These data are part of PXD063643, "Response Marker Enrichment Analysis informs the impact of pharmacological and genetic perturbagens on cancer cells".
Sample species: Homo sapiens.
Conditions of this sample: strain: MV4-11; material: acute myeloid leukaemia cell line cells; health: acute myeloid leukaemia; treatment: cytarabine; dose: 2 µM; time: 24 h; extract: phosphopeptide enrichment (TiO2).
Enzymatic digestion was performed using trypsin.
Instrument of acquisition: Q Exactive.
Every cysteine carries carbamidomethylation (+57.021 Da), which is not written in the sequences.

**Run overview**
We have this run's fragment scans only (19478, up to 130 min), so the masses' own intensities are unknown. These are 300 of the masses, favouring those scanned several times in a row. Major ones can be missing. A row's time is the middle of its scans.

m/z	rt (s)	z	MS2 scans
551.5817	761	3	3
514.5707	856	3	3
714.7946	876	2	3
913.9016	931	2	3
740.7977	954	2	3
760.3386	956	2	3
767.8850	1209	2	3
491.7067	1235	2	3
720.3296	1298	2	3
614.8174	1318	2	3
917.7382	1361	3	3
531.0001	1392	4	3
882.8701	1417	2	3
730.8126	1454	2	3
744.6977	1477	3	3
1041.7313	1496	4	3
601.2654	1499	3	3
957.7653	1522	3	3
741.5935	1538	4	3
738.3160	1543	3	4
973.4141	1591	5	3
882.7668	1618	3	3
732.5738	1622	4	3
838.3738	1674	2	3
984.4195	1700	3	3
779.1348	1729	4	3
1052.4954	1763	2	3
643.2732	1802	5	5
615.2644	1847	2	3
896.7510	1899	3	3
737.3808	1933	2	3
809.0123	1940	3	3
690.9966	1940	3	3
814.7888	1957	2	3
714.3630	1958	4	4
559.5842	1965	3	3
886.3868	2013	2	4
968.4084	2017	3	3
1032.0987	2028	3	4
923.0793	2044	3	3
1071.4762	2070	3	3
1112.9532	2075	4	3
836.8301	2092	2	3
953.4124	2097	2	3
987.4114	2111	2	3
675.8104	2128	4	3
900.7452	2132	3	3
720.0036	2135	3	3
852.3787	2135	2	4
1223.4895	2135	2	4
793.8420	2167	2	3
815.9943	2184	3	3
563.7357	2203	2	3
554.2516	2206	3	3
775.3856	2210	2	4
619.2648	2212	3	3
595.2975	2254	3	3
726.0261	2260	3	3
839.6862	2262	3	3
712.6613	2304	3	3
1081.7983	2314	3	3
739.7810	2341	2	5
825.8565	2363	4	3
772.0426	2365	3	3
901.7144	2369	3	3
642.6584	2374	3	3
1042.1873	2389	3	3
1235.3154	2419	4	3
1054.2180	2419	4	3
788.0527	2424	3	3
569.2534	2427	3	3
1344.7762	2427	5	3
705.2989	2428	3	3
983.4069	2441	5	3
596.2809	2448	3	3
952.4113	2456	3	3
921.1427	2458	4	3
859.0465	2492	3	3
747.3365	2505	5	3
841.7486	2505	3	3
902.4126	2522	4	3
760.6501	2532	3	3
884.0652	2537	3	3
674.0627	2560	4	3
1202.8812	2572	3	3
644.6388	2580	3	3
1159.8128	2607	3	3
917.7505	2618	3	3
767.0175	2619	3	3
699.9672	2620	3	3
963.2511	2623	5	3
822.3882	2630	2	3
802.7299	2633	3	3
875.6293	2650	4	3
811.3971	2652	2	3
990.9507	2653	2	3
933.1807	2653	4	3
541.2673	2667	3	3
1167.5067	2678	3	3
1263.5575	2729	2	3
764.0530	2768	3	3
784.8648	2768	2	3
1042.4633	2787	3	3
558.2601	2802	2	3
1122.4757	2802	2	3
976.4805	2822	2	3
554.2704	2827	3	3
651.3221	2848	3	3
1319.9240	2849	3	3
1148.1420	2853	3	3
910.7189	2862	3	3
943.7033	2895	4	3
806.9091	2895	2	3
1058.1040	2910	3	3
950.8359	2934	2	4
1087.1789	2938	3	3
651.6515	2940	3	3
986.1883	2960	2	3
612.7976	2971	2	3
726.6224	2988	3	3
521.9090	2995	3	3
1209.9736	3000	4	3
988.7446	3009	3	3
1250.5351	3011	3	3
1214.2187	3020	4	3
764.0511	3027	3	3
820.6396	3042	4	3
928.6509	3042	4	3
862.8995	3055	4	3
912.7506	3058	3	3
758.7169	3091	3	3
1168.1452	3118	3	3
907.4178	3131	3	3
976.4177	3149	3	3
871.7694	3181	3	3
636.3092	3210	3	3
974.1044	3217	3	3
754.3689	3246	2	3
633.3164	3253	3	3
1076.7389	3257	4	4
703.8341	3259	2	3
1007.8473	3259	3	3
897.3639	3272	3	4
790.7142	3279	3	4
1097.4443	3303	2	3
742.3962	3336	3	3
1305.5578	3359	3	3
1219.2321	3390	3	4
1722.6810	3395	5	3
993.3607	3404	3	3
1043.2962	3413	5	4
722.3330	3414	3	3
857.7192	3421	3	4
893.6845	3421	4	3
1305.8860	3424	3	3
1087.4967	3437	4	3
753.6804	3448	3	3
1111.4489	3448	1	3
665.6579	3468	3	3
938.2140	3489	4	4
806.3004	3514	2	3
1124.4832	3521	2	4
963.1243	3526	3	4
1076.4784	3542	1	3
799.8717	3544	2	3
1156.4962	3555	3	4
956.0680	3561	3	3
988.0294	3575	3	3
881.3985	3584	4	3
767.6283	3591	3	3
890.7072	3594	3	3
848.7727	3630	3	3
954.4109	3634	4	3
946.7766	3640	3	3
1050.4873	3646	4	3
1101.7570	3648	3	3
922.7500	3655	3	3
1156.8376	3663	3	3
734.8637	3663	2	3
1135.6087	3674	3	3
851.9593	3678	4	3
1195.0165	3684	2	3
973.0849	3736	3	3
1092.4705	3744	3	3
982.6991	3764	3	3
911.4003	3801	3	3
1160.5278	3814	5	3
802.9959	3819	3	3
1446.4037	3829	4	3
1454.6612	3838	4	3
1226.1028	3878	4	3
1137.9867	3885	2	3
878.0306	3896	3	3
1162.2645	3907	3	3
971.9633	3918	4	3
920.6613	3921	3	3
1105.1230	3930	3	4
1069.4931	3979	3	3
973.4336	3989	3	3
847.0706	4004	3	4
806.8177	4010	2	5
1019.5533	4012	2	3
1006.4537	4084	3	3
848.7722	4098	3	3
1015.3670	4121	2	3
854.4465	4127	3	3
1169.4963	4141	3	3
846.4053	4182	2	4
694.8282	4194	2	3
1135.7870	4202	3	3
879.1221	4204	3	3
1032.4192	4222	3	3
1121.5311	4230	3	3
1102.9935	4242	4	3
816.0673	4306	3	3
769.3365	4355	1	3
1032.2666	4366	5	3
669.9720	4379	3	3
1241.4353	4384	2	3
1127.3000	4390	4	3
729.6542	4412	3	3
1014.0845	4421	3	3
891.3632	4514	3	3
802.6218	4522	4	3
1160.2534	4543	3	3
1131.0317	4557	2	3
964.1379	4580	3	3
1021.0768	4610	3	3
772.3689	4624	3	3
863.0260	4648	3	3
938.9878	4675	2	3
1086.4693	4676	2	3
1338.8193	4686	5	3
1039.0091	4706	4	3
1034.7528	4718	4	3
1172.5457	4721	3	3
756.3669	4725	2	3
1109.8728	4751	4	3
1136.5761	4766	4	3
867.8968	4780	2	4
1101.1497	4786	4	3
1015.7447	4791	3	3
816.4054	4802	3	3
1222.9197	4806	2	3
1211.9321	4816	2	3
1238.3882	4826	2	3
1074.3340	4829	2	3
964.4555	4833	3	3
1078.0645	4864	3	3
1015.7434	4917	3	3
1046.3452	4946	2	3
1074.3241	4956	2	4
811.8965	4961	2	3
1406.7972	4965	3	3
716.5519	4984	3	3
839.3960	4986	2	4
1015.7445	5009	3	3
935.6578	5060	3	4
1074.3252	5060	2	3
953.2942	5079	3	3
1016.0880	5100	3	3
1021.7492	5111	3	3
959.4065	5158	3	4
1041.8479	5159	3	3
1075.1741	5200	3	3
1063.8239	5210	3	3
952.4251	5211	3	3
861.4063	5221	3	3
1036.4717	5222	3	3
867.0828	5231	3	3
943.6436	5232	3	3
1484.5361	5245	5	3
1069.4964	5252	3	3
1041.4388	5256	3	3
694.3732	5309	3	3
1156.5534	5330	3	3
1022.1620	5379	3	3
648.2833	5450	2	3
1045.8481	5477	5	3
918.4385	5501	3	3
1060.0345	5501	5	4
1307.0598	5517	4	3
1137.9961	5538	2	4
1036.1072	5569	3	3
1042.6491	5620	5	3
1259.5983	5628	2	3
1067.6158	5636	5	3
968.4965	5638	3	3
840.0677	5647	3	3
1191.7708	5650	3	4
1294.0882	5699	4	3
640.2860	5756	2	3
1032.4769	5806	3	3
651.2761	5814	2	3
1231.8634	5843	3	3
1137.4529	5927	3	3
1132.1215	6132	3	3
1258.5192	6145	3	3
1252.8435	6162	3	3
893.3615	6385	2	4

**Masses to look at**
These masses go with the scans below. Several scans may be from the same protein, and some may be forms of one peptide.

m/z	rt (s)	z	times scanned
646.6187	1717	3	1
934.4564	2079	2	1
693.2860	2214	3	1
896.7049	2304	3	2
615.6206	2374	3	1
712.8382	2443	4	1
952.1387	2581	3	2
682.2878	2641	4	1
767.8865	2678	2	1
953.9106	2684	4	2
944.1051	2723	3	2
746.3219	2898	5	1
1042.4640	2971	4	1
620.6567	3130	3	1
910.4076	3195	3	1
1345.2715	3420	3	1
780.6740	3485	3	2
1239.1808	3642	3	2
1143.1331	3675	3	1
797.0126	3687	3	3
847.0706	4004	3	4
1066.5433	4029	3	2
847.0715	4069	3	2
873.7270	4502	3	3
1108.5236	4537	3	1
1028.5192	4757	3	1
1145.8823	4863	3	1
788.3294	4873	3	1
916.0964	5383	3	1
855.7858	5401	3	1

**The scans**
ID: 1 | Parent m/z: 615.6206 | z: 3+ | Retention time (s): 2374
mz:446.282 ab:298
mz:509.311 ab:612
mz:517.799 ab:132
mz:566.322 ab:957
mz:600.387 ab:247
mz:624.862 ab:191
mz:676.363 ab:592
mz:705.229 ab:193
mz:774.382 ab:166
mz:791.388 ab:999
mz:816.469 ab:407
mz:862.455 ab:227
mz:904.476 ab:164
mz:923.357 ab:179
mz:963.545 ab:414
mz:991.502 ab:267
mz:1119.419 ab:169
Match: RGSGDTS(+79.97)ISIDTEASIR
Confidence: 0.35
Close rivals: RGS(+79.97)GDTSISIDTEASIR (0.25); RGSGDT(+79.97)SISIDTEASIR (0.25); RGSGDTSIS(+79.97)IDTEASIR (0.05)
Matched peaks for the first candidate: [(791.388, "y7"), (676.363, "y6"), (991.502, "y9"), (923.357, "b9-H2O"), (904.476, "y8")]

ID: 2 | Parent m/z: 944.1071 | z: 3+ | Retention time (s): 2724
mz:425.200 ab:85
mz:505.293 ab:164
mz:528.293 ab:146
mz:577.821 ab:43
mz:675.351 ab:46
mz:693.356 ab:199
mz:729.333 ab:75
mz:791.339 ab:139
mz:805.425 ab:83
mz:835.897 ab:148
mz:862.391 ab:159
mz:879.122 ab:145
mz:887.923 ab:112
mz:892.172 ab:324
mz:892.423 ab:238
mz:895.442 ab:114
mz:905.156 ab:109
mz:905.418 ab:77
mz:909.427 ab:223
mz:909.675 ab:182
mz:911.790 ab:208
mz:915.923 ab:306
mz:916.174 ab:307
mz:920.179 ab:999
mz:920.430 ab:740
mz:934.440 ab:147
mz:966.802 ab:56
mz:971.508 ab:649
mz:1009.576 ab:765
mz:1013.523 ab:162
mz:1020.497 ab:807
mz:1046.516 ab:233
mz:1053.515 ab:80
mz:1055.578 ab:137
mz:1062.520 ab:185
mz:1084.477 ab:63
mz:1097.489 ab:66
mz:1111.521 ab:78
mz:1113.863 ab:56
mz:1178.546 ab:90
Match: (-17.03)-QDVVGKT(+79.97)PPSTTVGSHS(+79.97)PPETPVLTR
Confidence: 0.35
Close rivals: (-17.03)-QDVVGKT(+79.97)PPSTTVGS(+79.97)HSPPETPVLTR (0.15)
Matched peaks for the first candidate: [(1020.497, "y19++"), (1009.576, "y9"), (971.508, "y19-H3PO4++"), (693.356, "b7-H3PO4"), (505.293, "y9++"), (862.391, "b17-H3PO4++"), (791.339, "b7"), (425.200, "b4"), (729.333, "y13++")]

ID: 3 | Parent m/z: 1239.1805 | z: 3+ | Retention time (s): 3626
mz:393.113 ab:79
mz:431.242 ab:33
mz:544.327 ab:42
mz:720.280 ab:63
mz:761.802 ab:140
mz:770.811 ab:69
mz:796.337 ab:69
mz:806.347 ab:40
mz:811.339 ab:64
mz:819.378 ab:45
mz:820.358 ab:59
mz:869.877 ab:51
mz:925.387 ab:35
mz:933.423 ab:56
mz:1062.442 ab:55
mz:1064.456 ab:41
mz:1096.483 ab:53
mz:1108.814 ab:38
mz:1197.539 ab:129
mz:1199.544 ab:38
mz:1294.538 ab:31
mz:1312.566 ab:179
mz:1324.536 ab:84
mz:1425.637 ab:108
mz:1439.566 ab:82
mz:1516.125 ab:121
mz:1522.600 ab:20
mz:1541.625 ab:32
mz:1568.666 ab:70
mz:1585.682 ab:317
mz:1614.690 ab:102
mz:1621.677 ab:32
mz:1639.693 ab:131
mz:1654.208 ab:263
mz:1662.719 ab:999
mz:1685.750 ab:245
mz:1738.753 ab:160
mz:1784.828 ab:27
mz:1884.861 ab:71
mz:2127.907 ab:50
Match: S(+79.97)PQPPVEEEDEHFDDTVVCLDTYNCDLHFK
Confidence: 0.90
Matched peaks: [(1662.719, "b28-H3PO4++"), (1585.682, "y12"), (1312.566, "y10"), (1197.539, "y9"), (1425.637, "y11"), (393.113, "b3"), (1884.861, "y15"), (1568.666, "y12-NH3"), (933.423, "y7"), (1096.483, "y8"), (819.378, "y6"), (544.327, "y4"), (431.242, "y3"), (1294.538, "y10-H2O")]

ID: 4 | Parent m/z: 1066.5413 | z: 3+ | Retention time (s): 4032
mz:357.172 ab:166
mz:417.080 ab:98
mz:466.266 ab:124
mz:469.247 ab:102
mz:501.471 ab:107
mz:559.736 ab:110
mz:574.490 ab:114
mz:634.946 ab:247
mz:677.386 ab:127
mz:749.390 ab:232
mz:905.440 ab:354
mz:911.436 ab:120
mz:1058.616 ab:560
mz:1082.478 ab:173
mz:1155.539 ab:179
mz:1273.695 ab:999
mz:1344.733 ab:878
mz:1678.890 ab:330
Match: LQEQHLSS(+79.97)PQGVQLDIASQSLDQEILLK
Confidence: 0.50
Close rivals: LQEQHLS(+79.97)SPQGVQLDIASQSLDQEILLK (0.10)
Matched peaks for the first candidate: [(1273.695, "y11"), (1344.733, "y12"), (1058.616, "y9"), (905.440, "b8-H3PO4"), (749.390, "b6"), (1082.478, "b9-H2O")]

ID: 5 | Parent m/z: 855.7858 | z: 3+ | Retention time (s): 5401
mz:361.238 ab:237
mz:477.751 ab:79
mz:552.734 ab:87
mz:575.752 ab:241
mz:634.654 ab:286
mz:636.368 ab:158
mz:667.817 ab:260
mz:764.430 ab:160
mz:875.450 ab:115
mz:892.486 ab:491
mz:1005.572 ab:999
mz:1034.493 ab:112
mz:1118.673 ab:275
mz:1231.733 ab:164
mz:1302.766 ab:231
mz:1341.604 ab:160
Match: AALSS(+79.97)QQQQQLALLLQQFQTLK
Confidence: 0.45
Close rivals: AALS(+79.97)SQQQQQLALLLQQFQTLK (0.45)
Matched peaks for the first candidate: [(1005.572, "y8"), (892.486, "y7"), (1118.673, "y9"), (361.238, "y3"), (1302.766, "y11"), (1231.733, "y10"), (764.430, "y6"), (636.368, "y5"), (875.450, "y7-NH3")]

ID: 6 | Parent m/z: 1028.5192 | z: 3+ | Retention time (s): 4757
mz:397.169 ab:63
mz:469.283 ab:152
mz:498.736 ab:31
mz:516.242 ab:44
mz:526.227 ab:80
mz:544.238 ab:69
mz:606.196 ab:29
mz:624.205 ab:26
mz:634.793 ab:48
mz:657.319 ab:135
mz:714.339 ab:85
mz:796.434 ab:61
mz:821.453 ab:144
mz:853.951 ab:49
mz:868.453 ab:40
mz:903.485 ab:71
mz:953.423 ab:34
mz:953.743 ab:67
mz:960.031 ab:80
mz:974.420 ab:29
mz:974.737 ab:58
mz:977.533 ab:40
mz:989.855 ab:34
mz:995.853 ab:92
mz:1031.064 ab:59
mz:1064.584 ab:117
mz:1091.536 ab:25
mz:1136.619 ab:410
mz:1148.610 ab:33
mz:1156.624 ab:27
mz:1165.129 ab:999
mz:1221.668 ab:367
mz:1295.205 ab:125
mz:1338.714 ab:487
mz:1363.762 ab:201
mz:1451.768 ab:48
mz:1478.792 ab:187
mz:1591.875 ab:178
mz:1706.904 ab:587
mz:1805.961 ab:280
Match: T(+79.97)PESFLGPNAALVDLDSLVSRPGPTPPGAK
Confidence: 0.98
Matched peaks: [(1165.129, "y24++"), (1706.904, "y17"), (1338.714, "y27++"), (1136.619, "y23++"), (1221.668, "y25++"), (1805.961, "y18"), (1363.762, "y14"), (1478.792, "y15"), (1591.875, "y16"), (469.283, "y5"), (821.453, "y9"), (657.319, "b6-H3PO4"), (1295.205, "y26++"), (1064.584, "y11"), (995.853, "prec-H3PO4+++"), (714.339, "b7-H3PO4"), (960.031, "y19++"), (903.485, "y18++"), (544.238, "b5-H3PO4"), (397.169, "b4-H3PO4"), (796.434, "y16++"), (1031.064, "y21++"), (853.951, "y17++"), (1451.768, "y29++"), (1156.624, "y24-NH3++"), (624.205, "b5-H2O")]

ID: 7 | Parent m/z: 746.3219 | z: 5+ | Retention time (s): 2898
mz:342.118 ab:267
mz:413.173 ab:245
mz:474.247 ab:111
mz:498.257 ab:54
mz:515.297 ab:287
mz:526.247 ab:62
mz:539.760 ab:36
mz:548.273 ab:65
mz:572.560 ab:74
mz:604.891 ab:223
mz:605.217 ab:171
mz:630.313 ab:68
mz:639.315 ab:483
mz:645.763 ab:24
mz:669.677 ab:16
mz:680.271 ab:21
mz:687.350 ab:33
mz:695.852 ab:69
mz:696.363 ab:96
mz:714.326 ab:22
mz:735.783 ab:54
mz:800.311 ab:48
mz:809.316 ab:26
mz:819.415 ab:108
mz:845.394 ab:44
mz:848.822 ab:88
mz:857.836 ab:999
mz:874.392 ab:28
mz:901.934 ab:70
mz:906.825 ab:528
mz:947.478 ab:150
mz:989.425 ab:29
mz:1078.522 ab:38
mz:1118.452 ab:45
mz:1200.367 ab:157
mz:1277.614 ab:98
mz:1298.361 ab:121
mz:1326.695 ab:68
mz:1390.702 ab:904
Match: M(+15.99)LPHAPGVQMQAIPEDAIPEES(+79.97)GDEDEDDPDKR
Confidence: 0.90
Matched peaks: [(857.836, "y15-H3PO4++"), (1390.702, "b13"), (906.825, "y15++"), (639.315, "b12++"), (515.297, "y4"), (604.891, "y15+++"), (947.478, "b9"), (474.247, "b9++"), (819.415, "b8"), (1277.614, "b12"), (901.934, "b17++"), (695.852, "b13++"), (1326.695, "b13-CH4SO"), (630.313, "y5"), (548.273, "b5-H2O"), (498.257, "y4-NH3"), (1118.452, "y9"), (1078.522, "b10"), (539.760, "b10++"), (687.350, "b13-NH3++"), (989.425, "y8"), (874.392, "y7"), (809.316, "y14-H3PO4++"), (645.763, "y11++"), (680.271, "y12-H3PO4++")]

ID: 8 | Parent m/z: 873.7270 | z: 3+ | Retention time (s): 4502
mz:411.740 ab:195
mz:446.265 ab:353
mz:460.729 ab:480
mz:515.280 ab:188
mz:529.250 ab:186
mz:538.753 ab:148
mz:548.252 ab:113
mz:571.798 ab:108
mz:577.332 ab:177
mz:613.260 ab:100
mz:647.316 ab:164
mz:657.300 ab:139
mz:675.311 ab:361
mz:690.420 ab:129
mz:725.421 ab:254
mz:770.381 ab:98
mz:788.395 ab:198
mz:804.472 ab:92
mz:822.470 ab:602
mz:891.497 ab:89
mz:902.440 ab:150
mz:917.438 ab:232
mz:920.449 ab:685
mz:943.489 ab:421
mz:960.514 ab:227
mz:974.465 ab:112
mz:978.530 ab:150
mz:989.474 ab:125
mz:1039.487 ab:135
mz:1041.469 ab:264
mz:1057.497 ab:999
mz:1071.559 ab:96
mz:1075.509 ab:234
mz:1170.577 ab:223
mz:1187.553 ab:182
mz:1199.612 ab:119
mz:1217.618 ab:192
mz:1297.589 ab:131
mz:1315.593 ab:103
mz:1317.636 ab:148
Match: TPS(+79.97)PLVLEGTIEQSS(+79.97)PPLS(+79.97)PTTK
Confidence: 0.70
Close rivals: T(+79.97)PSPLVLEGTIEQSS(+79.97)PPLS(+79.97)PTTK (0.15); TPS(+79.97)PLVLEGTIEQS(+79.97)SPPLS(+79.97)PTTK (0.10)
Matched peaks for the first candidate: [(1057.497, "b10-H2O"), (920.449, "y8"), (822.470, "y8-H3PO4"), (460.729, "y8++"), (675.311, "b6"), (446.265, "y4"), (725.421, "y7-H3PO4"), (1075.509, "b10"), (917.438, "b8"), (1170.577, "b11-H2O"), (788.395, "b7"), (411.740, "y8-H3PO4++"), (515.280, "y5-H3PO4"), (577.332, "b6-H3PO4"), (647.316, "a6"), (902.440, "y8-H2O"), (538.753, "y10-H3PO4++"), (1317.636, "b12"), (657.300, "b6-H2O"), (690.420, "b7-H3PO4"), (989.474, "y9-H3PO4"), (974.465, "b9"), (613.260, "y5"), (770.381, "b7-H2O")]

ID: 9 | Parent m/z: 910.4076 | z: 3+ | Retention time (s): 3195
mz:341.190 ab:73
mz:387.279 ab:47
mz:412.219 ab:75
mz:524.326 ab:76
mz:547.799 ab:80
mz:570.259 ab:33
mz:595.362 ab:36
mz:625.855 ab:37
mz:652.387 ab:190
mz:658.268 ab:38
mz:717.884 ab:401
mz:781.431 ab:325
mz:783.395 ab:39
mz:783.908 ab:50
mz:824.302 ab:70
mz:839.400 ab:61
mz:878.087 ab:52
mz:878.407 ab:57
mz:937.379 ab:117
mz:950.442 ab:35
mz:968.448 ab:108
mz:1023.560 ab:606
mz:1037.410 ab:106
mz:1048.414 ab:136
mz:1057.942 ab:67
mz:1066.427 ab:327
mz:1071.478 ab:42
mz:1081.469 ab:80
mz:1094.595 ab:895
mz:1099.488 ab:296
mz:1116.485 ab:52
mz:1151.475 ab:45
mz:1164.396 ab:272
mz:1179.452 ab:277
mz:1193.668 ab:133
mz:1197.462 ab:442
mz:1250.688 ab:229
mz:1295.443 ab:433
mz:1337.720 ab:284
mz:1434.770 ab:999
Match: RQESSS(+79.97)S(+79.97)LEMPSGVALEEGAHVLR
Confidence: 0.30
Close rivals: RQESS(+79.97)SS(+79.97)LEMPSGVALEEGAHVLR (0.20); RQES(+79.97)SSS(+79.97)LEMPSGVALEEGAHVLR (0.20); RQESS(+79.97)S(+79.97)SLEMPSGVALEEGAHVLR (0.15)
Matched peaks for the first candidate: [(1434.770, "y14"), (1094.595, "y10"), (1023.560, "y9"), (1197.462, "b10-H3PO4"), (1295.443, "b10"), (717.884, "y14++"), (1066.427, "b9-H3PO4"), (781.431, "y7"), (1337.720, "y13"), (1164.396, "b9"), (1250.688, "y12"), (652.387, "y6"), (1193.668, "y11"), (937.379, "b8-H3PO4"), (547.799, "y10++"), (524.326, "y4"), (412.219, "internal PSGVA"), (824.302, "b7-H3PO4"), (387.279, "y3"), (1071.478, "y19++"), (783.395, "y15++"), (625.855, "y12++"), (595.362, "y5"), (570.259, "b5-H2O")]

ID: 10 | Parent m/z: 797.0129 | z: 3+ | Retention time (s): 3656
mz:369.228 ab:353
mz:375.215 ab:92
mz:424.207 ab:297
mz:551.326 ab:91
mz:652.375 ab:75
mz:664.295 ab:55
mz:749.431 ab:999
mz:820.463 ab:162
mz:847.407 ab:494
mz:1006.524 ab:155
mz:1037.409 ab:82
Match: TDVSNFDEEFTGEAPTLS(+79.97)PPR
Confidence: 0.80
Close rivals: TDVSNFDEEFTGEAPT(+79.97)LSPPR (0.10)
Matched peaks for the first candidate: [(749.431, "y7-H3PO4"), (847.407, "y7"), (369.228, "y3"), (424.207, "y7++"), (820.463, "y8-H3PO4"), (1006.524, "y10-H3PO4"), (375.215, "y7-H3PO4++"), (551.326, "y5-H3PO4"), (1037.409, "b9"), (652.375, "y6-H3PO4"), (664.295, "b6")]

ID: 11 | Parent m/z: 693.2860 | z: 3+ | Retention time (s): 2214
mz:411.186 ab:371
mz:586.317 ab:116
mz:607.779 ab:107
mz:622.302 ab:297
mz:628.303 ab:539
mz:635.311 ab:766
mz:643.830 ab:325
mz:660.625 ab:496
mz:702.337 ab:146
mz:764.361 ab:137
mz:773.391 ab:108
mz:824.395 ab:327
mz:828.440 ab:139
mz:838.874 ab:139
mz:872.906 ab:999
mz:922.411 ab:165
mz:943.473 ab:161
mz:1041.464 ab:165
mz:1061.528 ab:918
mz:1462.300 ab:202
Match: HPS(+79.97)Y(+79.97)RSEPSLEPESFR
Confidence: 0.40
Close rivals: HPS(+79.97)YRS(+79.97)EPSLEPESFR (0.40); HPSY(+79.97)RS(+79.97)EPSLEPESFR (0.05)
Matched peaks for the first candidate: [(1061.528, "y9"), (635.311, "y5"), (660.625, "prec-H3PO4+++"), (838.874, "y13++"), (764.361, "y6")]

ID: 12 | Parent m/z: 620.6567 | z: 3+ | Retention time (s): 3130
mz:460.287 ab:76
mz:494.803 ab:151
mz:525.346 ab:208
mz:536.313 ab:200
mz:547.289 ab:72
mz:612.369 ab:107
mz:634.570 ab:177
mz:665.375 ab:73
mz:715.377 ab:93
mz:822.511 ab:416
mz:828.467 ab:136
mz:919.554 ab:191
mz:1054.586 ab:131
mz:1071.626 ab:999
Match: ALSSGGSITS(+79.97)PPLSPALPK
Confidence: 0.65
Close rivals: ALSSGGS(+79.97)ITSPPLSPALPK (0.05); ALSSGGSIT(+79.97)SPPLSPALPK (0.05); ALSS(+79.97)GGSITSPPLSPALPK (0.05)
Matched peaks for the first candidate: [(822.511, "y8"), (525.346, "y5"), (919.554, "y9"), (494.803, "y10-H3PO4++"), (612.369, "y6"), (460.287, "y9++")]

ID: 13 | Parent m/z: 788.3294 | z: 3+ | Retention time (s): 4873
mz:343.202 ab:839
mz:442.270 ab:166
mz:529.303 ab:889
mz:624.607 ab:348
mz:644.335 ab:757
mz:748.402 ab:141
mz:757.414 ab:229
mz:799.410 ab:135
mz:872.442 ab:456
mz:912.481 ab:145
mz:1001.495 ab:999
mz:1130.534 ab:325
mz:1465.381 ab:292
Match: (+42.01)-MLTDS(+79.97)GGGGTSFEEDLDSVAPR
Confidence: 0.30
Close rivals: (+42.01)-MLTDSGGGGTS(+79.97)FEEDLDSVAPR (0.30); (+42.01)-MLTDSGGGGT(+79.97)SFEEDLDSVAPR (0.15); (+42.01)-MLT(+79.97)DSGGGGTSFEEDLDSVAPR (0.15)
Matched peaks for the first candidate: [(1001.495, "y9"), (529.303, "y5"), (343.202, "y3"), (644.335, "y6"), (872.442, "y8"), (1130.534, "y10"), (757.414, "y7"), (442.270, "y4")]

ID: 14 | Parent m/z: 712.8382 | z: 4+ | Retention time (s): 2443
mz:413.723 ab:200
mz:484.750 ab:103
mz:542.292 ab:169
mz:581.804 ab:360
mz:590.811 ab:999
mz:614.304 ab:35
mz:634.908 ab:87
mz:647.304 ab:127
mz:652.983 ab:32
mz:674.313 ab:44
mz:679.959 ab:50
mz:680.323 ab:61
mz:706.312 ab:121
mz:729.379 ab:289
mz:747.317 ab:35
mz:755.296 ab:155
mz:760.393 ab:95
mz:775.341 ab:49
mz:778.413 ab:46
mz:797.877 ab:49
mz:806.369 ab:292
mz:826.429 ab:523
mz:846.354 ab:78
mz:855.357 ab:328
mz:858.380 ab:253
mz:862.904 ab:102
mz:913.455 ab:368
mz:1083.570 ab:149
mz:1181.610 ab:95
Match: LS(+79.97)PHAFKTESGEETDLISPPQEEVK
Confidence: 0.60
Close rivals: LSPHAFKTES(+79.97)GEETDLISPPQEEVK (0.15); LSPHAFKT(+79.97)ESGEETDLISPPQEEVK (0.10)
Matched peaks for the first candidate: [(826.429, "y7"), (913.455, "y8"), (855.357, "b15++"), (806.369, "b15-H3PO4++"), (729.379, "y6"), (413.723, "y7++"), (862.904, "b16-H3PO4++"), (846.354, "b15-H2O++"), (680.323, "internal PPQEEV"), (747.317, "b13++")]

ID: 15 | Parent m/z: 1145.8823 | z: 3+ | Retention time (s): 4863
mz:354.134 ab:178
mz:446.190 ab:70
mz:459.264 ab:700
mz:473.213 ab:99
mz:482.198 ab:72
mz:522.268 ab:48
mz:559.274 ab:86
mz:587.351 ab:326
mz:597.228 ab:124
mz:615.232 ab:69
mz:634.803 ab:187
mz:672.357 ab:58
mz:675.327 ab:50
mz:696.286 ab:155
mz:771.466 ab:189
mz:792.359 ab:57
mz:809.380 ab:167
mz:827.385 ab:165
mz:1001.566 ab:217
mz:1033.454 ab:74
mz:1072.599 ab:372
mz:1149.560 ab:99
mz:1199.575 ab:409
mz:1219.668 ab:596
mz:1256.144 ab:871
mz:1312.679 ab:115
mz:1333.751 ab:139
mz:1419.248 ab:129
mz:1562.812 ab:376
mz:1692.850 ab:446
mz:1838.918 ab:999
Match: SSS(+79.97)QQDVILTTQDIFEDDIFATEAIKPSQK selected as M+1
Confidence: 0.25
Close rivals: SS(+79.97)SQQDVILTTQDIFEDDIFATEAIKPSQK selected as M+1 (0.25); S(+79.97)SSQQDVILTTQ(+0.98)DIFEDDIFATEAIKPSQK (0.20); S(+79.97)SSQQDVILTTQDIFEDDIFATEAIKPSQK selected as M+1 (0.10)
Matched peaks for the first candidate: [(1838.918, "y16"), (459.264, "y4"), (1219.668, "y11"), (1562.812, "y14"), (1072.599, "y10"), (587.351, "y5"), (1001.566, "y9"), (771.466, "y7"), (827.385, "b8-H3PO4"), (1419.248, "y25++"), (446.190, "internal TTQD"), (615.232, "b6-H3PO4")]

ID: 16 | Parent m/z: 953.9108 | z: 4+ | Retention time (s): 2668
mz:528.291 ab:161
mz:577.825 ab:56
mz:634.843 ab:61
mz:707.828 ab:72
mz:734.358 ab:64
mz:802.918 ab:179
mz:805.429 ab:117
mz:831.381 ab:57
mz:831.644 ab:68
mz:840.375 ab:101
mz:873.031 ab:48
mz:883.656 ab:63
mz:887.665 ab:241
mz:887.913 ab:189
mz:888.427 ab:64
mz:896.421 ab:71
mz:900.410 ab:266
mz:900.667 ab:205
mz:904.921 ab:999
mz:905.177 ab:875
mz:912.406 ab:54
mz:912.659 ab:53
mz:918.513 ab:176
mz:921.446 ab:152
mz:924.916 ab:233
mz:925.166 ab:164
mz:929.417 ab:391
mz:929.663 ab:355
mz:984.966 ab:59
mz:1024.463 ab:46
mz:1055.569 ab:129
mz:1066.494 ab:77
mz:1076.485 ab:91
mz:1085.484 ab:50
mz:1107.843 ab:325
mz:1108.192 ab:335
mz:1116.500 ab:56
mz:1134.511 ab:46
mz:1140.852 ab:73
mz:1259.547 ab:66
Match: S(+79.97)PEGEQEDRPGLHAYEKEDS(+79.97)DEVHLEELSLSK
Confidence: 0.75
Close rivals: S(+79.97)PEGEQEDRPGLHAY(+79.97)EKEDSDEVHLEELSLSK (0.10)
Matched peaks for the first candidate: [(929.417, "prec-H3PO4++++"), (929.663, "prec-H3PO4++++ iso1"), (918.513, "y8"), (528.291, "y9++"), (1055.569, "y9"), (805.429, "y7"), (1066.494, "y18-H3PO4++"), (707.828, "b13-H3PO4++"), (734.358, "y13-H3PO4++"), (984.966, "y17-H3PO4++"), (577.825, "y10++")]

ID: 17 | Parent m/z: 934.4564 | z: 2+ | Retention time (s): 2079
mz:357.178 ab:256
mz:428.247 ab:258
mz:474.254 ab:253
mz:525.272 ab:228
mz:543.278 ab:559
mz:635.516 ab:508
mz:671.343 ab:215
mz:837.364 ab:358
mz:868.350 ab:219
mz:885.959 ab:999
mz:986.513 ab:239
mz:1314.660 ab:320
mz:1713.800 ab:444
Match: LENVSQLSLDKS(+79.97)PTEK
Confidence: 0.70
Close rivals: LENVSQLS(+79.97)LDKSPTEK (0.15)
Matched peaks for the first candidate: [(543.278, "b5"), (428.247, "internal VSQL"), (357.178, "b3"), (474.254, "y4"), (986.513, "y9-H3PO4"), (525.272, "b5-H2O"), (671.343, "b6")]

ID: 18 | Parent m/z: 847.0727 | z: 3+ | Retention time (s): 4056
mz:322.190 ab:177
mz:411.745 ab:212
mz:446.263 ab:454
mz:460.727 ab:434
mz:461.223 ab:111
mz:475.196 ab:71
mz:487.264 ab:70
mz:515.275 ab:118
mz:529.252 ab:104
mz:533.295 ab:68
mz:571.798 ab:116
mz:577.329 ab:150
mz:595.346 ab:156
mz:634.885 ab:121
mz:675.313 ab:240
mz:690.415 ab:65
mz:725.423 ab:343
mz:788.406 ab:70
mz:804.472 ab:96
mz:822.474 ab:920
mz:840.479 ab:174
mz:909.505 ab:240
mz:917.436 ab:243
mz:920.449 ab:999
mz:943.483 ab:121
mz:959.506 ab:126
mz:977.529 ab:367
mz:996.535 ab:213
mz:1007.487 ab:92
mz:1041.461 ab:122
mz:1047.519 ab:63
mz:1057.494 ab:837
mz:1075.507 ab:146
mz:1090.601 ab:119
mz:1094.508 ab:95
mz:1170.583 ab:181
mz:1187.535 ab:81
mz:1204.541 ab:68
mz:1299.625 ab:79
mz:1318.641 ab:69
Match: T(+79.97)PSPLVLEGTIEQSSPPLS(+79.97)PTTK
Confidence: 0.80
Close rivals: TPS(+79.97)PLVLEGTIEQSSPPLS(+79.97)PTTK (0.20)
Matched peaks for the first candidate: [(920.449, "y8"), (822.474, "y8-H3PO4"), (1057.494, "b10-H2O"), (446.263, "y4"), (460.727, "y8++"), (977.529, "b10-H3PO4"), (725.423, "y7-H3PO4"), (917.436, "b8"), (675.313, "b6"), (909.505, "y9-H3PO4"), (996.535, "y10-H3PO4"), (411.745, "y8-H3PO4++"), (1170.583, "b11-H2O"), (577.329, "b6-H3PO4"), (1075.507, "b10"), (1090.601, "b11-H3PO4"), (515.275, "y5-H3PO4"), (1094.508, "y10"), (1007.487, "y9"), (1299.625, "b12-H2O"), (475.196, "internal PPLS(+79.97)"), (788.406, "b7"), (1204.541, "y11-H2O"), (690.415, "b7-H3PO4")]

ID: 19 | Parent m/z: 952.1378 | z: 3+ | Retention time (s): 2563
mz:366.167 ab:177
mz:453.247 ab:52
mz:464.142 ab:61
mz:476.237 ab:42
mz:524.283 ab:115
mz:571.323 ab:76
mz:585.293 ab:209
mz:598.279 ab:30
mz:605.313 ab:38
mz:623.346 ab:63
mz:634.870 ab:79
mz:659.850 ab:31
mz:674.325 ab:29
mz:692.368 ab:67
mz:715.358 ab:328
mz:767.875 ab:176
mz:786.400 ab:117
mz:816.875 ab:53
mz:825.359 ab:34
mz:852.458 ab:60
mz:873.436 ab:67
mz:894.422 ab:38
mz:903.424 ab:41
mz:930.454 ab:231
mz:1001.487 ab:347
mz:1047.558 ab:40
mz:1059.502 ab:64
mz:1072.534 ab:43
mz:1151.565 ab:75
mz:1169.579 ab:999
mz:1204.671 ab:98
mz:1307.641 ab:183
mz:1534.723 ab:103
Match: LASVPAGGAVAVSAAPGS(+79.97)AAPAAGSAPAAAEEK
Confidence: 0.80
Close rivals: LAS(+79.97)VPAGGAVAVSAAPGSAAPAAGSAPAAAEEK (0.05)
Matched peaks for the first candidate: [(1169.579, "y13"), (1001.487, "y11"), (715.358, "y7"), (930.454, "y10"), (585.293, "y13++"), (767.875, "y18-H3PO4++"), (786.400, "y8"), (1534.723, "y18-H3PO4"), (1204.671, "b15-H2O"), (1151.565, "y13-H2O"), (873.436, "y9"), (816.875, "y18++"), (453.247, "internal PAGGAV"), (1072.534, "y12"), (476.237, "y4")]

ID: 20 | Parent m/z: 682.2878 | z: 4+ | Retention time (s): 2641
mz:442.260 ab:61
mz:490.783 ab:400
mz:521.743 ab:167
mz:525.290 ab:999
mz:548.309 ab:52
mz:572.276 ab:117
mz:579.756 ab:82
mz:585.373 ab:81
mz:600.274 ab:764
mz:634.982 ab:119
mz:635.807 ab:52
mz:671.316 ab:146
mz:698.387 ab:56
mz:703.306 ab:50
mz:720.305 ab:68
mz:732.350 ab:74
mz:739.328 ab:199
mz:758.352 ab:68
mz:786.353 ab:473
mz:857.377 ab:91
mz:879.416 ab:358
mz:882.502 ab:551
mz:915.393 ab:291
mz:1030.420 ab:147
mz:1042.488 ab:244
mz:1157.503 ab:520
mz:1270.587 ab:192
Match: GRAEGEWEDQEALDYFS(+79.97)DKESGK
Confidence: 0.70
Close rivals: GRAEGEWEDQEALDYFSDKES(+79.97)GK (0.25)
Matched peaks for the first candidate: [(600.274, "b6"), (1157.503, "y10-H3PO4"), (786.353, "b7"), (879.416, "y8-H3PO4"), (915.393, "b8"), (1042.488, "y9-H3PO4"), (1270.587, "y11-H3PO4"), (521.743, "y9-H3PO4++"), (1030.420, "b9"), (671.316, "y12-H3PO4++"), (572.276, "a6"), (857.377, "y15-H3PO4++"), (732.350, "y7-H3PO4"), (720.305, "y12++"), (758.352, "a7"), (548.309, "y5"), (635.807, "y11-H3PO4++")]

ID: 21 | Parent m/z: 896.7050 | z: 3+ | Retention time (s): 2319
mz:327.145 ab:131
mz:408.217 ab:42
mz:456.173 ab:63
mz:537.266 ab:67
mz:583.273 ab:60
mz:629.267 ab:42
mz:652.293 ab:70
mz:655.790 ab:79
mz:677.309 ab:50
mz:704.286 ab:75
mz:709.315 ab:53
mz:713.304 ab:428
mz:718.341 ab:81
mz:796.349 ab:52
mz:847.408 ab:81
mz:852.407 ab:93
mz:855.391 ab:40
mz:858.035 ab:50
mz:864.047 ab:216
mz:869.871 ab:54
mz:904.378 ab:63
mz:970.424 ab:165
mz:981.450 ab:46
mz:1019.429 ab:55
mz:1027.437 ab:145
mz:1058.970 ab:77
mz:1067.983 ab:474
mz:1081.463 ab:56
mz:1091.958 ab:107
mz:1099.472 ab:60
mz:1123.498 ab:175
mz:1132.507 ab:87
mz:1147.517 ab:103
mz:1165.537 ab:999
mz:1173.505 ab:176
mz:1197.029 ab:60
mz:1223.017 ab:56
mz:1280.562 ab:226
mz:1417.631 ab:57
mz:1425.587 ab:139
Match: S(+79.97)QEEPKDTFEHDPSESIDEFNK
Confidence: 0.98
Matched peaks: [(1165.537, "y10"), (1067.983, "y18++"), (713.304, "b12-H3PO4++"), (1280.562, "y11"), (864.047, "prec-H3PO4+++"), (1173.505, "b10-H3PO4"), (1123.498, "y19-H2O++"), (1027.437, "b18-H3PO4++"), (1425.587, "b12-H3PO4"), (1091.958, "b19-H3PO4++"), (1147.517, "y10-H2O"), (852.407, "y7"), (1132.507, "y19++"), (718.341, "internal PKDTFE"), (655.790, "b11-H3PO4++"), (1058.970, "y18-H2O++"), (652.293, "y5"), (537.266, "y4"), (456.173, "b4-H3PO4"), (583.273, "y10++"), (1197.029, "y20++"), (1417.631, "y12"), (869.871, "b15-H3PO4++"), (709.315, "y12++"), (796.349, "b7-H3PO4"), (981.450, "y8")]

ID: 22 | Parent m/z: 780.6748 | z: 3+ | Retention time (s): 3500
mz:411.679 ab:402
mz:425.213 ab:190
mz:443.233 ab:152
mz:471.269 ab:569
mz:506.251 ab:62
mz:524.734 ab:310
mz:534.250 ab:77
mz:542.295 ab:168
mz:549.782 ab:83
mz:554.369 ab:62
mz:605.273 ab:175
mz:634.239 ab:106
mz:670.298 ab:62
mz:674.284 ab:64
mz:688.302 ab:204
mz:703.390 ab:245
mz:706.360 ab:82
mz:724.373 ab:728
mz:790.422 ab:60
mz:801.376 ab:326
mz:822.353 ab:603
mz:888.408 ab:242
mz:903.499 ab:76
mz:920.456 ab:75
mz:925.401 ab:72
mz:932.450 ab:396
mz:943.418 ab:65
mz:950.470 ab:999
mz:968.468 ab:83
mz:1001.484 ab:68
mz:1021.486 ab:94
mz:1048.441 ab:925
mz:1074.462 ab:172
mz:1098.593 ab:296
Match: SAMDSPVPASMFAPEPSS(+79.97)PGAAR
Confidence: 0.75
Close rivals: SAMDSPVPASMFAPEPS(+79.97)SPGAAR (0.10)
Matched peaks for the first candidate: [(950.470, "y10-H3PO4"), (1048.441, "y10"), (724.373, "y8-H3PO4"), (822.353, "y8"), (471.269, "y5"), (411.679, "y8++"), (524.734, "y10++"), (688.302, "b7"), (605.273, "internal PASMFA"), (1074.462, "b11"), (925.401, "b10-H2O"), (943.418, "b10"), (670.298, "b7-H2O")]

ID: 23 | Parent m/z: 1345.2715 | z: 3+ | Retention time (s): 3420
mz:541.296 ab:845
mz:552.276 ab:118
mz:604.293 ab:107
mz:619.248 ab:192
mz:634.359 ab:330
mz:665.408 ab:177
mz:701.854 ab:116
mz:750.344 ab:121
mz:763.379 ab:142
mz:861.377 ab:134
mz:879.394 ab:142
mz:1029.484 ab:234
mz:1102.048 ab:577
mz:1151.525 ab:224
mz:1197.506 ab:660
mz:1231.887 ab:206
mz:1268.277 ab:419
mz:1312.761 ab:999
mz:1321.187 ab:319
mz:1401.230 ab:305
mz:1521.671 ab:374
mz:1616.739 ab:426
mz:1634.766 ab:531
Match: EGPTDHLESACPLNLPLQNNHTAADMYLS(+79.97)PVRS(+79.97)PK selected as M+1
Confidence: 0.40
Close rivals: EGPTDHLESACPLNLPLQNNHTAADMY(+79.97)LSPVRS(+79.97)PK selected as M+1 (0.10); EGPTDHLESACPLNLPLQNNHT(+79.97)AADMYLSPVRS(+79.97)PK selected as M+1 (0.05)
Matched peaks for the first candidate: [(1197.506, "b11"), (1634.766, "b15"), (1616.739, "b15-H2O"), (1521.671, "b14"), (1321.187, "y23-H3PO4++"), (1151.525, "y19++"), (619.248, "b6-H2O"), (665.408, "y6-H3PO4"), (879.394, "b8"), (763.379, "y6"), (861.377, "b8-H2O"), (750.344, "b7")]

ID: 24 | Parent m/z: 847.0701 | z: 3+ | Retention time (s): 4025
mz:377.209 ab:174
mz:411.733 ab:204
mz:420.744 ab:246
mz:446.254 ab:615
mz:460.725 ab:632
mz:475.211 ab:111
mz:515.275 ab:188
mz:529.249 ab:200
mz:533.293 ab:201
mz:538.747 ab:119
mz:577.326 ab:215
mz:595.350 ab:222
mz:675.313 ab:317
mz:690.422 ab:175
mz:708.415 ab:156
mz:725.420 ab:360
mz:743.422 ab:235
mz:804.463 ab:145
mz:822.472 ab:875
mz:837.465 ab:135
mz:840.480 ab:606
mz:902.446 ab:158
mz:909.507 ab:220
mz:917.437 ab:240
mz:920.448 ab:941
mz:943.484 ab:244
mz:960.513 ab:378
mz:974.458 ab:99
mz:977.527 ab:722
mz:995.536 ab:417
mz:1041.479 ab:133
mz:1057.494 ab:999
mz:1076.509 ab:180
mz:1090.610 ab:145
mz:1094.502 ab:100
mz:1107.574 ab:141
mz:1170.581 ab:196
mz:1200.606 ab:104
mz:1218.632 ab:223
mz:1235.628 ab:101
Match: T(+79.97)PSPLVLEGTIEQSSPPLS(+79.97)PTTK
Confidence: 0.35
Close rivals: TPSPLVLEGTIEQS(+79.97)SPPLS(+79.97)PTTK (0.25); TPSPLVLEGTIEQSS(+79.97)PPLS(+79.97)PTTK (0.10); TPSPLVLEGTIEQS(+79.97)S(+79.97)PPLSPTTK (0.10)
Matched peaks for the first candidate: [(1057.494, "b10-H2O"), (920.448, "y8"), (822.472, "y8-H3PO4"), (977.527, "b10-H3PO4"), (460.725, "y8++"), (446.254, "y4"), (725.420, "y7-H3PO4"), (675.313, "b6"), (917.437, "b8"), (909.507, "y9-H3PO4"), (577.326, "b6-H3PO4"), (411.733, "y8-H3PO4++"), (1170.581, "b11-H2O"), (515.275, "y5-H3PO4"), (1076.509, "y10-H2O"), (690.422, "b7-H3PO4"), (902.446, "y8-H2O"), (1090.610, "b11-H3PO4"), (538.747, "y10-H2O++"), (1094.502, "y10"), (974.458, "b9")]

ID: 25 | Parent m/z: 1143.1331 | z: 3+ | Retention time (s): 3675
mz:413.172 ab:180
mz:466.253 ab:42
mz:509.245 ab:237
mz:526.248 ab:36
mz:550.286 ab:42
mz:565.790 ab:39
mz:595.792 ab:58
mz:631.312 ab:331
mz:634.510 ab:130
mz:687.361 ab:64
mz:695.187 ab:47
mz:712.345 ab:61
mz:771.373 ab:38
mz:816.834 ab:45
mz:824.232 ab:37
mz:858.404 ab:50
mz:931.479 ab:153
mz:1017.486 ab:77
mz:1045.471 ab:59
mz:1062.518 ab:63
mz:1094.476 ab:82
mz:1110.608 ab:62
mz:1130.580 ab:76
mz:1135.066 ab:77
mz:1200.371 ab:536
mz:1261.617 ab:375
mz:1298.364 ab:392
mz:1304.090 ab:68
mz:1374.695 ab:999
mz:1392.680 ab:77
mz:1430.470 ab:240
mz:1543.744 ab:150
Match: MLPHAPGVQMQAIPEDAIPEES(+79.97)GDEDEDDPD
Confidence: 0.90
Matched peaks: [(1374.695, "b13"), (1261.617, "b12"), (631.312, "b12++"), (1430.470, "y13-H3PO4"), (931.479, "b9"), (1062.518, "b10"), (595.792, "b11++"), (858.404, "b16++"), (695.187, "internal PEES(+79.97)GD"), (550.286, "b5"), (526.248, "internal PEDAI")]

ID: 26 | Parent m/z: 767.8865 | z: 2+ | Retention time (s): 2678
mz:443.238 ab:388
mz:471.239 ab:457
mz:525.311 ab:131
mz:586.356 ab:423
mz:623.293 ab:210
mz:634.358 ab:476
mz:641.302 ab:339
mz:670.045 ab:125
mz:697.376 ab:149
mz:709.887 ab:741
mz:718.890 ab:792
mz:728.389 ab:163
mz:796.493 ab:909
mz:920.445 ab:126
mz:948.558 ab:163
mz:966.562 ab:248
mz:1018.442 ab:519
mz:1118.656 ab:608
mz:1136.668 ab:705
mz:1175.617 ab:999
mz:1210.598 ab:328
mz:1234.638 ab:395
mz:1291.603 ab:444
Match: HYGITS(+79.97)PISLAAPK
Confidence: 0.75
Close rivals: HYGIT(+79.97)SPISLAAPK (0.15)
Matched peaks for the first candidate: [(796.493, "y8"), (718.890, "prec-H3PO4++"), (1136.668, "y12-H3PO4"), (1018.442, "b9-H2O"), (471.239, "b4"), (1291.603, "b12"), (586.356, "y6"), (1234.638, "y12"), (443.238, "a4"), (641.302, "b6-H3PO4"), (966.562, "y10-H3PO4")]

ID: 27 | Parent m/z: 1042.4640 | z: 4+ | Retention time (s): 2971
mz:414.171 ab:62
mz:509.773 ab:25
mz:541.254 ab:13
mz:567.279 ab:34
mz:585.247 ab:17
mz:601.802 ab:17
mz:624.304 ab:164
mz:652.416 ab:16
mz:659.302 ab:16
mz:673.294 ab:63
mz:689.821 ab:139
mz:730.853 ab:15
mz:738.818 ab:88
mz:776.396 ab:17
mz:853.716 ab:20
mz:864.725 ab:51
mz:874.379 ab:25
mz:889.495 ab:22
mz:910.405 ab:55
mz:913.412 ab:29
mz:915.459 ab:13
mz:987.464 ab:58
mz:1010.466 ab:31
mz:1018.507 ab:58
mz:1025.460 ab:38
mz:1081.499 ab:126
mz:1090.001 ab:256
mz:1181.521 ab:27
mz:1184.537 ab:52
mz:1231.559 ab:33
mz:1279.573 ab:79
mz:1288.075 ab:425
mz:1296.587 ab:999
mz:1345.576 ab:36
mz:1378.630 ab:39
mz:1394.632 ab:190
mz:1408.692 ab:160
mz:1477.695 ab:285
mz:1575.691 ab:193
Match: S(+79.97)PPREQVIEDNMVPQGMPEQETTVGAIQDHTESSVHN
Confidence: 0.90
Matched peaks: [(1296.587, "y24++"), (1288.075, "y24-NH3++"), (1477.695, "b13-H3PO4"), (1090.001, "y20++"), (1575.691, "b13"), (1394.632, "y13"), (624.304, "b11-H3PO4++"), (689.821, "b12-H3PO4++"), (1081.499, "y20-NH3++"), (738.818, "b12++"), (673.294, "b11++"), (987.464, "b8"), (910.405, "y8"), (864.725, "y24+++"), (1378.630, "b12-H3PO4"), (1345.576, "b11"), (567.279, "b10-H3PO4++"), (1231.559, "b10"), (874.379, "b7"), (509.773, "b9-H3PO4++"), (889.495, "b8-H3PO4"), (776.396, "b7-H3PO4")]

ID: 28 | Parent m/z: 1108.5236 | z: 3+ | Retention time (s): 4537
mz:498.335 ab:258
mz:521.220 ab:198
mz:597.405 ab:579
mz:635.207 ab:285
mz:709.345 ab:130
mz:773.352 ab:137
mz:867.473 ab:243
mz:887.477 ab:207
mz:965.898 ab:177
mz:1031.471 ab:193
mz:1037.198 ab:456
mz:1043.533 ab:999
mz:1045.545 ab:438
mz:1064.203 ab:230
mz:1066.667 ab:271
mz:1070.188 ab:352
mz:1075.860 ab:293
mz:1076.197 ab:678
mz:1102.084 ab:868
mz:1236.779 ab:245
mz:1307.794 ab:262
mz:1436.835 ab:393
Match: RVSSS(+79.97)S(+79.97)ELDLPSGDHCEAGLLQLDVPLLR
Confidence: 0.15
Close rivals: RVS(+79.97)SSS(+79.97)ELDLPSGDHCEAGLLQLDVPLLR (0.15); RVSS(+79.97)SS(+79.97)ELDLPSGDHCEAGLLQLDVPLLR (0.15); RVSS(+79.97)S(+79.97)SELDLPSGDHCEAGLLQLDVPLLR (0.15)
Matched peaks for the first candidate: [(1102.084, "y20++"), (1076.197, "prec-H3PO4+++ iso1"), (597.405, "y5"), (1045.545, "y19++"), (1436.835, "y13"), (1075.860, "prec-H3PO4+++"), (1066.667, "y9"), (1307.794, "y12"), (498.335, "y4"), (1236.779, "y11"), (867.473, "y15++")]

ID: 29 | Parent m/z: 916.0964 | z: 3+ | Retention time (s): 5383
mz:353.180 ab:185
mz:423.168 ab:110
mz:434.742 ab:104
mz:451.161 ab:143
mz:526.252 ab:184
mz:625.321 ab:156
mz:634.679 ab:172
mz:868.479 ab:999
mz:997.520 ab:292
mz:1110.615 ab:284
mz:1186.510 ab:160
Match: SS(+79.97)PVPEMLEESQELLEPVVDDVPK
Confidence: 0.50
Close rivals: S(+79.97)SPVPEMLEESQELLEPVVDDVPK (0.10)
Matched peaks for the first candidate: [(868.479, "y8"), (997.520, "y9"), (1110.615, "y10"), (353.180, "b4-H3PO4"), (526.252, "internal PVVDD"), (625.321, "internal PVVDDV"), (451.161, "b4"), (434.742, "y8++")]

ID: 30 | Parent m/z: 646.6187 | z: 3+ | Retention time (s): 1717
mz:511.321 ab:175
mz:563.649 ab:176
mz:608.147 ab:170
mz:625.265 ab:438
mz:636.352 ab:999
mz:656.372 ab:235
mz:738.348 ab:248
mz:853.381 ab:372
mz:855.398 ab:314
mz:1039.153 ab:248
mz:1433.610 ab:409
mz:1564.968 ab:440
Match: AAHTEDINACTLTTS(+79.97)PR
Confidence: 0.50
Close rivals: AAHTEDINACTLT(+79.97)TSPR (0.20); AAHTEDINACTLTT(+79.97)SPR (0.15)
Matched peaks for the first candidate: [(625.265, "b6"), (855.398, "y7"), (738.348, "b7"), (656.372, "y6-H3PO4")]

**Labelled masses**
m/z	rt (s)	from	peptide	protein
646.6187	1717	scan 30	AAHTEDINACTLTTS(+79.97)PR (site uncertain)	RAF1
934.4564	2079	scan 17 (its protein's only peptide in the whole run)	LENVSQLSLDKS(+79.97)PTEK (site uncertain)	PARG (rests on one peptide)
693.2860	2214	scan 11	HPS(+79.97)Y(+79.97)RSEPSLEPESFR (site uncertain)	ZDHHC5
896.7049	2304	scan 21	S(+79.97)QEEPKDTFEHDPSESIDEFNK	BCLAF1
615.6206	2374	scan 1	RGSGDTS(+79.97)ISIDTEASIR (site uncertain)	LRRFIP1
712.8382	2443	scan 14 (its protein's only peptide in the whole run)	LS(+79.97)PHAFKTESGEETDLISPPQEEVK (site uncertain)	TGOLN2 (rests on one peptide)
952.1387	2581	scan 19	LASVPAGGAVAVSAAPGS(+79.97)AAPAAGSAPAAAEEK (site uncertain)	RPLP2
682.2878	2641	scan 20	GRAEGEWEDQEALDYFS(+79.97)DKESGK (site uncertain)	BCLAF1
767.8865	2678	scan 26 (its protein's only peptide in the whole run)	HYGITS(+79.97)PISLAAPK (site uncertain)	PAPOLA (rests on one peptide)
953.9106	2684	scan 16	S(+79.97)PEGEQEDRPGLHAYEKEDS(+79.97)DEVHLEELSLSK (site uncertain)	LSP1
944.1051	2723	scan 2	(-17.03)-QDVVGKT(+79.97)PPSTTVGSHS(+79.97)PPETPVLTR (only a guess)	ZMYND8, if the peptide is right
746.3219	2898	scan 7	M(+15.99)LPHAPGVQMQAIPEDAIPEES(+79.97)GDEDEDDPDKR	HDAC1
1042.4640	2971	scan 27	S(+79.97)PPREQVIEDNMVPQGMPEQETTVGAIQDHTESSVHN	ZNF318
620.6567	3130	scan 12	ALSSGGSITS(+79.97)PPLSPALPK (site uncertain)	GIGYF2
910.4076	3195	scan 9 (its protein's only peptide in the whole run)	RQESSS(+79.97)S(+79.97)LEMPSGVALEEGAHVLR (only a guess)	TRAPPC10, if the peptide is right (rests on one peptide)
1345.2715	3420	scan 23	EGPTDHLESACPLNLPLQNNHTAADMYLS(+79.97)PVRS(+79.97)PK selected as M+1 (only a guess)	RB1, if the peptide is right
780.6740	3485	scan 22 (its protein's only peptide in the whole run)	SAMDSPVPASMFAPEPSS(+79.97)PGAAR (site uncertain)	GTPBP1 (rests on one peptide)
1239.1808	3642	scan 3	S(+79.97)PQPPVEEEDEHFDDTVVCLDTYNCDLHFK	HNRNPU
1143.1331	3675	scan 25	MLPHAPGVQMQAIPEDAIPEES(+79.97)GDEDEDDPD	HDAC1
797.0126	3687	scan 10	TDVSNFDEEFTGEAPTLS(+79.97)PPR (site uncertain)	PKN1
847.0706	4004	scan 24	T(+79.97)PSPLVLEGTIEQSSPPLS(+79.97)PTTK (site uncertain)	LSP1
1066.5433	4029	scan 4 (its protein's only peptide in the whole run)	LQEQHLSS(+79.97)PQGVQLDIASQSLDQEILLK (uncertain)	BCL2L13, if the peptide is right (rests on one peptide)
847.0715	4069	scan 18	T(+79.97)PSPLVLEGTIEQSSPPLS(+79.97)PTTK (site uncertain)	LSP1
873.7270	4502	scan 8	TPS(+79.97)PLVLEGTIEQSS(+79.97)PPLS(+79.97)PTTK (site uncertain)	LSP1
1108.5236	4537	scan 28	RVSSS(+79.97)S(+79.97)ELDLPSGDHCEAGLLQLDVPLLR (only a guess)	MYO18A, if the peptide is right
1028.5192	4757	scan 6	T(+79.97)PESFLGPNAALVDLDSLVSRPGPTPPGAK	EPN1
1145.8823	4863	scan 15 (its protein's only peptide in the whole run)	SSS(+79.97)QQDVILTTQDIFEDDIFATEAIKPSQK selected as M+1 (modification uncertain)	WASHC2C (rests on one peptide)
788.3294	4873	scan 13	(+42.01)-MLTDS(+79.97)GGGGTSFEEDLDSVAPR (site uncertain)	ANKHD1
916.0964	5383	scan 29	SS(+79.97)PVPEMLEESQELLEPVVDDVPK (only a guess)	DENND4C, if the peptide is right
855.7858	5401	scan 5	AALSS(+79.97)QQQQQLALLLQQFQTLK (site uncertain)	GIGYF2

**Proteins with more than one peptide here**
- Scans 5 and 12: 2 peptides of GRB10-interacting GYF protein 2 (GIGYF2, Q6Y7W6). These scans cover residues 17-35 and 646-667 of its 1299 residues.
- Scans 7 and 25: 2 peptides of Histone deacetylase 1 (HDAC1, Q13547). These scans cover residues 372-404 of its 482 residues.
- Scans 8, 16, 18 and 24: 2 peptides of Lymphocyte-specific protein 1 (LSP1, P33241). These scans cover residues 111-142 and 175-197 of its 339 residues.
- Scans 20 and 21: 2 peptides of Bcl-2-associated transcription factor 1 (BCLAF1, Q9NYF8). These scans cover residues 183-204 and 369-391 of its 920 residues.